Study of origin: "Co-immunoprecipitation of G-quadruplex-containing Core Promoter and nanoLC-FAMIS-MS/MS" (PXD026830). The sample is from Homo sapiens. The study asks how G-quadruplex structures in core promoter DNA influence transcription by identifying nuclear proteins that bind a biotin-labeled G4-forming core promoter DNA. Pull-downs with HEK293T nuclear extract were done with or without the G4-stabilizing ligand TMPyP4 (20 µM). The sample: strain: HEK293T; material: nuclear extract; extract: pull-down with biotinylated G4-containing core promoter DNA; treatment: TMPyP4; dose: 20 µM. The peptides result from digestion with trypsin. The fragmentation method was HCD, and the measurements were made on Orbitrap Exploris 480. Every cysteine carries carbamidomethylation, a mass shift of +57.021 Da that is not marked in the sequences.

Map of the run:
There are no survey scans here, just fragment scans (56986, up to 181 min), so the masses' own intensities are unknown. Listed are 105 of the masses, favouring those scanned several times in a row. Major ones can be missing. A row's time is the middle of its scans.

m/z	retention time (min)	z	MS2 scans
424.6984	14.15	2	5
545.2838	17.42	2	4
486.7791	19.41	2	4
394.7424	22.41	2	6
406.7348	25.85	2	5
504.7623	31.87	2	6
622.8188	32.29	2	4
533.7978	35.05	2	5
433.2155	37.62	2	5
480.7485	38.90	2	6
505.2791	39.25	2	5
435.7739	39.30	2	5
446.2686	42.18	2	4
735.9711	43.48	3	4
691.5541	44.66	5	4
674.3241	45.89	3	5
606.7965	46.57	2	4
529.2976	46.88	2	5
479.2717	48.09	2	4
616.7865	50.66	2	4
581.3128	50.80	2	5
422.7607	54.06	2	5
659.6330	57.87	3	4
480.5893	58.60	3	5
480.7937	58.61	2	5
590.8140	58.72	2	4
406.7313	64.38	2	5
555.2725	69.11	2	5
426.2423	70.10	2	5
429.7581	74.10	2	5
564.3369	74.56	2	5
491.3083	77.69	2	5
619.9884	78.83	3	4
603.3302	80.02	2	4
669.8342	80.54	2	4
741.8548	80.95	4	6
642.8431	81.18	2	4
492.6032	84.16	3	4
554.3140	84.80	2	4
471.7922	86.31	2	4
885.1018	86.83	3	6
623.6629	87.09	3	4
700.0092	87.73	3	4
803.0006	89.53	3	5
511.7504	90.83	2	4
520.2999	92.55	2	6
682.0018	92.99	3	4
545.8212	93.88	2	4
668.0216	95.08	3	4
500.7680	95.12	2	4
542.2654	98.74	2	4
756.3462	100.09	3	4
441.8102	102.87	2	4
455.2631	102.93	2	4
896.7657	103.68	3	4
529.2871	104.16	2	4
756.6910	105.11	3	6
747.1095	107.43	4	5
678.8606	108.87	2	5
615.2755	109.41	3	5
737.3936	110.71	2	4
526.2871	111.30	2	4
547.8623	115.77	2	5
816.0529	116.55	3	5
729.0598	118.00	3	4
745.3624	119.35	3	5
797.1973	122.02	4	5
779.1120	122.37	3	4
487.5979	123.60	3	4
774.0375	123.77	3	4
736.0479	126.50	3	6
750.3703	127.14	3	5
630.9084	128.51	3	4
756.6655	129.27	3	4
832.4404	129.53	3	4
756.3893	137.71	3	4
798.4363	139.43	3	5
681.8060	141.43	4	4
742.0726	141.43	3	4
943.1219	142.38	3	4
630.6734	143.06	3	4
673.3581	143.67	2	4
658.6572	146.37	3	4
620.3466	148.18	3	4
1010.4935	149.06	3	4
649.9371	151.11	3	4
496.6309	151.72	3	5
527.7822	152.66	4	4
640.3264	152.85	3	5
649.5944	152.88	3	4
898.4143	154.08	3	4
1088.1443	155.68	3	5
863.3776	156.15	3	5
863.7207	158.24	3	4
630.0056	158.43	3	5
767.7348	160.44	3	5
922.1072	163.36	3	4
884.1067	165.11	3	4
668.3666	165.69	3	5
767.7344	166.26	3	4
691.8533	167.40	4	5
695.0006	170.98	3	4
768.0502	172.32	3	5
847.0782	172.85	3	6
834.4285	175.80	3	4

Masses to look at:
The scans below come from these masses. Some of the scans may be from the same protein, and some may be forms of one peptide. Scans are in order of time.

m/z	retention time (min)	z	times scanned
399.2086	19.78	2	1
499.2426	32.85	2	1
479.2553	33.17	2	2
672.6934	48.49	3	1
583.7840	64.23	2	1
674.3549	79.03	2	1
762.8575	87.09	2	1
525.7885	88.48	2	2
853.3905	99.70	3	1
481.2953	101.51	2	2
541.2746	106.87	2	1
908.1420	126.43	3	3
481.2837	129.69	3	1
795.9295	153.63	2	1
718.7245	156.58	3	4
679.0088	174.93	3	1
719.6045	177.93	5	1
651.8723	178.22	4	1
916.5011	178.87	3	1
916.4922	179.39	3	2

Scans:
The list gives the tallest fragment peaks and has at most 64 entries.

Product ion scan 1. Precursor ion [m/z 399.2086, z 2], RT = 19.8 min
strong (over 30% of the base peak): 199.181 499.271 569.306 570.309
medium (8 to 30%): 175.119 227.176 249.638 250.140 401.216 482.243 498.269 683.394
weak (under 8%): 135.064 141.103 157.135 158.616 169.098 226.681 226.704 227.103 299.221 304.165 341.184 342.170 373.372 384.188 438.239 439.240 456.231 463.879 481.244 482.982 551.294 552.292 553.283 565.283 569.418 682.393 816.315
Marked peaks:
y1 +R	175.119
y2 +E	304.165
y3 +P	401.216
y4 +P	498.269
y4^2+	249.638
y5 +A	569.306
y6 +L	682.393
y3-NH3	384.188
y4-NH3	481.244
y5-H2O	551.294
Best match: DLAPPER (confidence 90%)
Protein: Nuclear pore complex protein Nup98-Nup96 (NUP98, P52948)

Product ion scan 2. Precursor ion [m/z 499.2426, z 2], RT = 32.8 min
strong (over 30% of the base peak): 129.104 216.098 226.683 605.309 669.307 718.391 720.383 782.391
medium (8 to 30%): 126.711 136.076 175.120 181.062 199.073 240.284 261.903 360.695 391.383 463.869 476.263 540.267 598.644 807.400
Marked peaks:
y1 +R	175.120
y4 +AM(+15.99)F	540.267
y5 +E	669.307
y6 +I	782.391
b2 +SQ	216.098
y4-CH4SO	476.263
y5-CH4SO	605.309
y6-CH4SO	718.391
b2-NH3	199.073
Best match: SQIEAM(+15.99)FR (confidence 99%)
Protein: Unhealthy ribosome biogenesis protein 2 homolog (URB2, Q14146)

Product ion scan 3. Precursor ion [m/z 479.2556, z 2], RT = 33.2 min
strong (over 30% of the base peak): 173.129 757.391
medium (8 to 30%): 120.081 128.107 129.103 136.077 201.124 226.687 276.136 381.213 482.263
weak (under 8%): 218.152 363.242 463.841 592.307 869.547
Marked peaks:
y2 +AK	218.152
y3 +Y	381.213
y4 +T	482.263
y6 +FQ	757.391
b2 +TV	201.124
y1-H2O	129.103
y5-H2O	592.307
a2	173.129
int(FQ)	276.136
immonium F	120.081
immonium Y	136.077
Best match: TVFQTYAK (confidence 99%)
Protein: Unhealthy ribosome biogenesis protein 2 homolog (URB2, Q14146)

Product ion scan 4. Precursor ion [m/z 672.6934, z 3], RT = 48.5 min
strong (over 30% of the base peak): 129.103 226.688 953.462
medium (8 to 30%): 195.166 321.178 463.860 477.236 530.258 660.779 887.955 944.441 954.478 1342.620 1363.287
Marked peaks:
y3 +SSK	321.178
y9	953.462
y9^2+	477.236
y17^2+	887.955
y1-H2O	129.103
Best match: KITAFLSSSKPYTEAASSK (confidence 60%)
Protein: Unhealthy ribosome biogenesis protein 2 homolog (URB2, Q14146), if the peptide is right

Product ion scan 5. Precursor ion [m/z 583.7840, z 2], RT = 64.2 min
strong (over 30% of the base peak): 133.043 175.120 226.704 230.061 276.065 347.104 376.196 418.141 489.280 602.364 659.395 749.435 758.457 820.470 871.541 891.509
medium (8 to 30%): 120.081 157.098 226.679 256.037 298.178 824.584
Marked peaks:
y1 +R	175.120
y4 +GSG	376.196
y5 +I	489.280
y6 +I	602.364
y7 +F	749.435
y8 +A	820.470
y9 +A	891.509
b2 +CD	276.065
b3 +A	347.104
b4 +A	418.141
a1	133.043
immonium F	120.081
Best match: CDAAFIIGSGR (confidence 99%)
Protein: Unhealthy ribosome biogenesis protein 2 homolog (URB2, Q14146)

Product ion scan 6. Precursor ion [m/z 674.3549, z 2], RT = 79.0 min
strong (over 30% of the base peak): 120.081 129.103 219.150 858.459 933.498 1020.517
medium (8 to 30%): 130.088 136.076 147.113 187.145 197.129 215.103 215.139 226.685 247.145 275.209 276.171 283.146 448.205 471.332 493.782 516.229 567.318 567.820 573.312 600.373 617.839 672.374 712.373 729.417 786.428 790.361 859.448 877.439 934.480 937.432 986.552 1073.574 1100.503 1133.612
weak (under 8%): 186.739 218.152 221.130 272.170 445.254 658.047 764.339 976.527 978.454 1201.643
Marked peaks:
y4	445.254
y5 +Q	573.312
y6 +V	672.374
y7 +N	786.428
y8 +F	933.498
y9 +S	1020.517
y10 +I	1133.612
y10^2+	567.318
b2 +VD	215.103
immonium F	120.081
y10^2+ isotope	567.820
Best match: VDISFNVQNGVR (confidence 99%)
Protein: Terminal nucleotidyltransferase 4B (TENT4B, Q8NDF8)

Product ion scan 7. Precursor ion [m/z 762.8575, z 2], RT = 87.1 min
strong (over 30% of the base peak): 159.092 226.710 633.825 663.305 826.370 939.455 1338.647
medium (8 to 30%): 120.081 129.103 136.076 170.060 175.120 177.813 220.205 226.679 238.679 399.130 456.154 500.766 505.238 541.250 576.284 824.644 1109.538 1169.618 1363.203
Marked peaks:
y1 +R	175.120
y4 +SQD	505.238
y5 +A	576.284
y6 +S	663.305
y7 +Y	826.370
y8 +L	939.455
y10 +GL	1109.538
y13 +GGD	1338.647
immonium Y	136.076
immonium W	159.092
Best match: WGGDGLLYSASQDR (confidence 99%)
Protein: Notchless protein homolog 1 (NLE1, Q9NVX2)

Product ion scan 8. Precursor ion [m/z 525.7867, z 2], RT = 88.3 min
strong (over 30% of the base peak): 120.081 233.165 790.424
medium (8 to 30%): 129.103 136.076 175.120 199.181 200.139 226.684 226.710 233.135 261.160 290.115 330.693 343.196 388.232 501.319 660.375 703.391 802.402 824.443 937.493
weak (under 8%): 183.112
Marked peaks:
y8	937.493
b2 +IF	261.160
b7	790.424
y1-H2O	129.103
a2	233.165
immonium F	120.081
Best match: IFMVLEGNK (confidence 90%)
Protein: Isoform 2 of Maternal embryonic leucine zipper kinase (MELK, Q14680-2)

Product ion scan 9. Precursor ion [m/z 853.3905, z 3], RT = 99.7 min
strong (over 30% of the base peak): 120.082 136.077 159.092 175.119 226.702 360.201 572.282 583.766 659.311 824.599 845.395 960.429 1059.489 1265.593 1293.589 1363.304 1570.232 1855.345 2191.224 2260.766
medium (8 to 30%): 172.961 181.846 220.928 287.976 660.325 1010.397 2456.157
Marked peaks:
y1 +R	175.119
y3 +GQ	360.201
y5 +PD	572.282
y6 +S	659.311
y7 +W	845.395
y8 +D	960.429
y9 +V	1059.489
y11 +YA	1293.589
b11^2+	583.766
b12 +V	1265.593
immonium Y	136.077
immonium W	159.092
Best match: LAM(+15.99)DLPGHADEVYAVDWSPDGQR (confidence 90%)
Protein: Notchless protein homolog 1 (NLE1, Q9NVX2)

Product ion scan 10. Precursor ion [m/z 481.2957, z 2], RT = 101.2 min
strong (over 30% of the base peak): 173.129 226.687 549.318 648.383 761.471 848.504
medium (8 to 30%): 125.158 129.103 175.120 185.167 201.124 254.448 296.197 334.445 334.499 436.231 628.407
Marked peaks:
y1 +R	175.120
y3 +NF	436.231
y4 +L	549.318
y5 +V	648.383
y6 +L	761.471
y7 +S	848.504
b2 +LS	201.124
b3-H2O	296.197
a2	173.129
Best match: LSLVLNFR (confidence 99%)
Protein: Unhealthy ribosome biogenesis protein 2 homolog (URB2, Q14146)

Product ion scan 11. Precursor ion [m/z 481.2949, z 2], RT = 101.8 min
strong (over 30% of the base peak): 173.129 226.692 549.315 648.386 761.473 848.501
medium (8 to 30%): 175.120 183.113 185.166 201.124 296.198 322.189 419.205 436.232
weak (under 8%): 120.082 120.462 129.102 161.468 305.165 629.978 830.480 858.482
The same precursor as scan 10. Shared peaks include scan 10's b2, y1, y3, y4, y5, y6 and y7.
Marked peaks:
y1 +R	175.120
y2 +F	322.189
y3 +N	436.232
y4 +L	549.315
y5 +V	648.386
y6 +L	761.473
y7 +S	848.501
b2 +LS	201.124
y2-NH3	305.165
y3-NH3	419.205
b2-H2O	183.113
b3-H2O	296.198
a2	173.129
immonium F	120.082
Best match: LSLVLNFR (confidence 99%)
Protein: Unhealthy ribosome biogenesis protein 2 homolog (URB2, Q14146)

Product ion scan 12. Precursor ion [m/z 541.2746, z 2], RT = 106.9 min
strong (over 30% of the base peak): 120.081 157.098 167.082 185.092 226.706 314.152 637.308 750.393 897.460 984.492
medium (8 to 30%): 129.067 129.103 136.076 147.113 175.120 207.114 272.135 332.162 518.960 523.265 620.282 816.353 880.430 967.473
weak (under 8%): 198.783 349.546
Marked peaks:
y1 +R	175.120
y4 +SFN	523.265
y5 +N	637.308
y6 +L	750.393
y7 +F	897.460
y8 +S	984.492
b2 +PS	185.092
b3 +F	332.162
y2-NH3	272.135
y5-NH3	620.282
y7-NH3	880.430
y8-NH3	967.473
b2-H2O	167.082
b3-H2O	314.152
a2	157.098
immonium F	120.081
Best match: PSFLNSFNR (confidence 99%)
Protein: Unhealthy ribosome biogenesis protein 2 homolog (URB2, Q14146)

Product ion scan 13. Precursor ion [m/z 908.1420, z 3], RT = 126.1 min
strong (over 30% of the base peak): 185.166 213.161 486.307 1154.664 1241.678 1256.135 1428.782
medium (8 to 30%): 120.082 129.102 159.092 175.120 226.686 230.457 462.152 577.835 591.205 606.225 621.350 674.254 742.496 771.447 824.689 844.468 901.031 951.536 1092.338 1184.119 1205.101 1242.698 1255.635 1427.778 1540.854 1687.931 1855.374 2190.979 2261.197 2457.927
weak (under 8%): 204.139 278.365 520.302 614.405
Marked peaks:
y1 +R	175.120
y4 +PLT	486.307
y5 +K	614.405
y6 +K	742.496
y10	1154.664
y10^2+	577.835
y11^2+ +S	621.350
y12 +W	1427.778
y13 +L	1540.854
y14 +F	1687.931
y14^2+	844.468
y16^2+ +TL	951.536
y22^2+	1255.635
b2 +LV	213.161
y9-H2O^2+	520.302
y19-H2O	2261.197
a2	185.166
immonium F	120.082
immonium W	159.092
y22^2+ isotope	1256.135
y12 isotope	1428.782
Best match: LVSGSDDFTLFLWSPAEDKKPLTR (confidence 90%)
Protein: Notchless protein homolog 1 (NLE1, Q9NVX2)

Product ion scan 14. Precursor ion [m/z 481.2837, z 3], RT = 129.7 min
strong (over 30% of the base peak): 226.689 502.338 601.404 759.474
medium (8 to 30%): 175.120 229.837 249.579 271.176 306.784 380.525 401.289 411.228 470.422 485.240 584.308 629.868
Marked peaks:
y1 +R	175.120
y3 +LL	401.289
y4 +T	502.338
y5 +V	601.404
y7 +SA	759.474
b5	485.240
b6 +V	584.308
y2-NH3	271.176
Best match: ADVQAVVSAVTLLR (confidence 99%)
Protein: Unhealthy ribosome biogenesis protein 2 homolog (URB2, Q14146)

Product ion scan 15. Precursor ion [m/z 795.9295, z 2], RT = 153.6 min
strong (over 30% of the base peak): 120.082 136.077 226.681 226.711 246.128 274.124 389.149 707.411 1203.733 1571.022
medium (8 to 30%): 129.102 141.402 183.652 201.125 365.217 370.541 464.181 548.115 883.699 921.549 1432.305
Marked peaks:
y3 +AFK	365.217
y7	707.411
y9 +TI	921.549
b2 +CL	274.124
b3 +D	389.149
y1-H2O	129.102
a2	246.128
int(SL)	201.125
immonium F	120.082
Best match: CLDPALTIAASLAFK (confidence 90%)
Protein: Putative ATP-dependent RNA helicase DHX57 (DHX57, Q6P158)

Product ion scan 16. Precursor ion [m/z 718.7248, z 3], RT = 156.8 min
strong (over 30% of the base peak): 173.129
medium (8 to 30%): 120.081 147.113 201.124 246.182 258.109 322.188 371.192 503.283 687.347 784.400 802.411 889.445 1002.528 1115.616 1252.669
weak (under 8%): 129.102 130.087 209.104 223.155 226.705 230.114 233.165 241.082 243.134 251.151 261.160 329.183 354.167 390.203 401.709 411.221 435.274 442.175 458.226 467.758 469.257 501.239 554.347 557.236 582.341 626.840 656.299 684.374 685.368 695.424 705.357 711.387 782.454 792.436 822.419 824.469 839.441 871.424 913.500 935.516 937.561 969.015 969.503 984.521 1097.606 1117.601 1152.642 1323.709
Marked peaks: none made
Best match: none found

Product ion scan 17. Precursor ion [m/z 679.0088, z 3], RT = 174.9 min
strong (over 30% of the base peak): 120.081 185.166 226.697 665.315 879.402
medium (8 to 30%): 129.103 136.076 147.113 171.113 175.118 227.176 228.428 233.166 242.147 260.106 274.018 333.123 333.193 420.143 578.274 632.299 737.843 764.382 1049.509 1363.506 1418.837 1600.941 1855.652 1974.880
Marked peaks:
y1 +K	147.113
y2 +W	333.193
y4 +NM	578.274
y5 +S	665.315
y6 +V	764.382
y7 +D	879.402
y9 +GL	1049.509
b5	632.299
y1-H2O	129.103
a2	185.166
int(SNM)	333.123
Best match: LVMQCILQGLDVSNMWK (confidence 99%)
Protein: Unhealthy ribosome biogenesis protein 2 homolog (URB2, Q14146)

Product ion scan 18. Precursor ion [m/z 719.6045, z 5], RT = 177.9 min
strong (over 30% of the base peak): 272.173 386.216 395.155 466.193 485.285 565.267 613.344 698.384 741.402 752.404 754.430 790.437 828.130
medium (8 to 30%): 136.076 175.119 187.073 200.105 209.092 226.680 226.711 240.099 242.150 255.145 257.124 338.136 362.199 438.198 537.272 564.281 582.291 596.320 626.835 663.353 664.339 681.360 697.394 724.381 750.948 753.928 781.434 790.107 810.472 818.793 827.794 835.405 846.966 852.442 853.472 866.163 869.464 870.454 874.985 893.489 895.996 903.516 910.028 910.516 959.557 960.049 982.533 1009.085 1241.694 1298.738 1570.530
Marked peaks:
y1 +R	175.119
y2 +P	272.173
y3 +N	386.216
y4 +V	485.285
y5 +Q	613.344
y6 +Q	741.402
y7 +Q	869.464
b6	582.291
b7 +V	681.360
b8 +A	752.404
y2-NH3	255.145
y5-NH3	596.320
y6-NH3	724.381
y7-NH3	852.442
b2-NH3	209.092
b3-NH3	338.136
b4-NH3	395.155
b5-NH3	466.193
b6-H2O	564.281
b6-NH3	565.267
b7-H2O	663.353
b7-NH3	664.339
b17-NH3^2+	893.489
b23-NH3^2+	1241.694
int(EG)	187.073
int(AQ)	200.105
int(QL)	242.150
int(QQ)	257.124
immonium Y	136.076
Best match: QPEGAVVAQLFEVIHLALGHYLLILQQQVNPR (confidence 90%)
Protein: Unhealthy ribosome biogenesis protein 2 homolog (URB2, Q14146)

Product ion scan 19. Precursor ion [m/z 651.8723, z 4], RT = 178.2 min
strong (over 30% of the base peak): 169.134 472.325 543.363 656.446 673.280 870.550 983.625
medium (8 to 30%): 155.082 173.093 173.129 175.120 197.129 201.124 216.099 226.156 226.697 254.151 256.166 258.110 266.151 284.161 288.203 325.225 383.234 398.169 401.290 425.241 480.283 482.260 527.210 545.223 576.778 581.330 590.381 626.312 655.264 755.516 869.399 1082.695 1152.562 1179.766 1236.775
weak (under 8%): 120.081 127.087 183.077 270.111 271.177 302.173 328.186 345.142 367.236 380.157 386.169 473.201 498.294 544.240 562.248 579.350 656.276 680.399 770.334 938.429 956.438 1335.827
Marked peaks:
y1 +R	175.120
y2 +L	288.203
y3 +L	401.290
y4 +A	472.325
y5 +A	543.363
y6 +L	656.446
y7 +V	755.516
y8 +D	870.550
y9 +L	983.625
y10 +V	1082.695
y11 +P	1179.766
y11^2+	590.381
y12 +G	1236.775
y13 +V	1335.827
b5	545.223
b6 +Q	673.280
b7 +P	770.334
b8 +V	869.399
b9 +S	956.438
y2-NH3	271.177
b2-H2O	183.077
b3-H2O	270.111
b4-H2O	398.169
b5-H2O	527.210
b6-H2O	655.264
b9-H2O	938.429
b11-H2O	1152.562
a2	173.093
int(GP-CO)	127.087
int(GP)	155.082
int(PV-CO)	169.134
int(SL-CO)	173.129
int(PV)	197.129
int(SL)	201.124
int(SQ)	216.099
int(VGP)	254.151
int(VVG)	256.166
int(QE)	258.110
int(PVS-H2O)	266.151
int(PVS)	284.161
int(SLT)	302.173
int(VLD)	328.186
int(SQE)	345.142
int(GPVL)	367.236
int(QEQ)	386.169
int(PVLD)	425.241
int(SQEQ)	473.201
int(PVSLT)	498.294
Best match: EASQEQPVSLTVVGPVLDVLAALLR (confidence 99%)
Protein: Unhealthy ribosome biogenesis protein 2 homolog (URB2, Q14146)

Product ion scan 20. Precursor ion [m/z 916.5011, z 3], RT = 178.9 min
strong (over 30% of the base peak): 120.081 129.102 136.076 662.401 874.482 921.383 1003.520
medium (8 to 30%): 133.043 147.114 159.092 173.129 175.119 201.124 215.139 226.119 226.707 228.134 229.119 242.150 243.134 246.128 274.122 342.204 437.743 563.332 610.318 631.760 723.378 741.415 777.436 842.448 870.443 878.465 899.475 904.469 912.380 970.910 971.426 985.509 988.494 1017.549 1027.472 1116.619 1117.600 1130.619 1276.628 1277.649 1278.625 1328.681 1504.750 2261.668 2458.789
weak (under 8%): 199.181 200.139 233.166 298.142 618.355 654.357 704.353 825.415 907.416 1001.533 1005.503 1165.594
Marked peaks:
y1 +R	175.119
y4 +QFL	563.332
y5 +V	662.401
y6 +D	777.436
y7 +P	874.482
y7^2+	437.743
y8 +E	1003.520
y9 +I	1116.619
y10 +C	1276.628
y12 +DL	1504.750
b2 +SL	201.124
b7	741.415
b8 +Y	904.469
b9 +L	1017.549
y8-H2O	985.509
b6-H2O	610.318
a2	173.129
int(VQ-CO)	200.139
int(IE-CO)	215.139
int(VQ)	228.134
int(LD)	229.119
int(LQ)	242.150
int(IE)	243.134
int(LC-CO)	246.128
int(LC)	274.122
int(ILD)	342.204
immonium F	120.081
immonium C(cam)	133.043
immonium Y	136.076
Best match: SLLQEGIYLILDLCIEPDVQFLR (confidence 90%)
Protein: Unhealthy ribosome biogenesis protein 2 homolog (URB2, Q14146)

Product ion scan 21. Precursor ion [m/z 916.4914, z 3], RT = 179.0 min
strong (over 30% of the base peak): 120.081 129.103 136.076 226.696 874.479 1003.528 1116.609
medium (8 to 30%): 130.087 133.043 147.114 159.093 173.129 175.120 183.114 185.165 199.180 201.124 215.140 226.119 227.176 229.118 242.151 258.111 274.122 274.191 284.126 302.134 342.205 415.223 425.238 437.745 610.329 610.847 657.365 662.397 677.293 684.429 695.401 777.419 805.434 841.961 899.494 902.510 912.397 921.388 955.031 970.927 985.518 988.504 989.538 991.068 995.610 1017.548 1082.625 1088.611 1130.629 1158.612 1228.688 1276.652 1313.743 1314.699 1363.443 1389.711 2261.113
Same precursor as scan 20 and at about the same time. Shared peaks include scan 20's y1, y5, y6, y7, y7^2+, y8, y9 and y10.
Marked peaks:
y1 +R	175.120
y5	662.397
y6 +D	777.419
y7 +P	874.479
y7^2+	437.745
y8 +E	1003.528
y9 +I	1116.609
y10 +C	1276.652
y11 +L	1389.711
b2 +SL	201.124
b9	1017.548
b10 +I	1130.629
y8-H2O	985.518
b2-H2O	183.114
b4-NH3	425.238
b6-H2O	610.329
a2	173.129
int(LL-CO)	199.180
int(LL)	227.176
int(LD)	229.118
int(LQ)	242.151
int(QE)	258.111
int(LC)	274.122
int(ILD)	342.205
immonium F	120.081
immonium C(cam)	133.043
immonium Y	136.076
Best match: SLLQEGIYLILDLCIEPDVQFLR (confidence 99%)
Protein: Unhealthy ribosome biogenesis protein 2 homolog (URB2, Q14146)

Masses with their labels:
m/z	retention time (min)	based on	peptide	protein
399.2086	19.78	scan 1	DLAPPER	NUP98
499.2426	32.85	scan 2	SQIEAM(+15.99)FR	URB2
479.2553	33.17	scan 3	TVFQTYAK	URB2
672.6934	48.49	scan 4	KITAFLSSSKPYTEAASSK (uncertain)	URB2, if the peptide is right
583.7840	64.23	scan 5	CDAAFIIGSGR	URB2
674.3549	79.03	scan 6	VDISFNVQNGVR	TENT4B
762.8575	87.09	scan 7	WGGDGLLYSASQDR	NLE1
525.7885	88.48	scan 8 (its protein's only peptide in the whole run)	IFMVLEGNK	MELK (rests on one peptide)
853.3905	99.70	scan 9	LAM(+15.99)DLPGHADEVYAVDWSPDGQR	NLE1
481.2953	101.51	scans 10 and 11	LSLVLNFR	URB2
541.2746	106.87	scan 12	PSFLNSFNR	URB2
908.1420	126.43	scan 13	LVSGSDDFTLFLWSPAEDKKPLTR	NLE1
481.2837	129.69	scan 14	ADVQAVVSAVTLLR	URB2
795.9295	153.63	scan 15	CLDPALTIAASLAFK	DHX57
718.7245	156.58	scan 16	not assigned	-
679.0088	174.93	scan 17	LVMQCILQGLDVSNMWK	URB2
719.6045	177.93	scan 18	QPEGAVVAQLFEVIHLALGHYLLILQQQVNPR	URB2
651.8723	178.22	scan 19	EASQEQPVSLTVVGPVLDVLAALLR	URB2
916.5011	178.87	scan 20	SLLQEGIYLILDLCIEPDVQFLR	URB2
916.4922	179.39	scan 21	SLLQEGIYLILDLCIEPDVQFLR	URB2

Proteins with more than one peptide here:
- Scans 2, 3, 5, 10, 11, 12, 14, 17, 18, 19, 20 and 21: 10 peptides of Unhealthy ribosome biogenesis protein 2 homolog (URB2, Q14146). These scans cover residues 160-191, 235-242, 455-462, 702-712, 1017-1024, 1245-1275, 1307-1331, 1390-1398 and 1468-1490 of its 1524 residues. Scan 4 may belong here too.
- Scans 7, 9 and 13: 3 peptides of Notchless protein homolog 1 (NLE1, Q9NVX2). These scans cover residues 254-267, 344-367 and 448-470 of its 485 residues.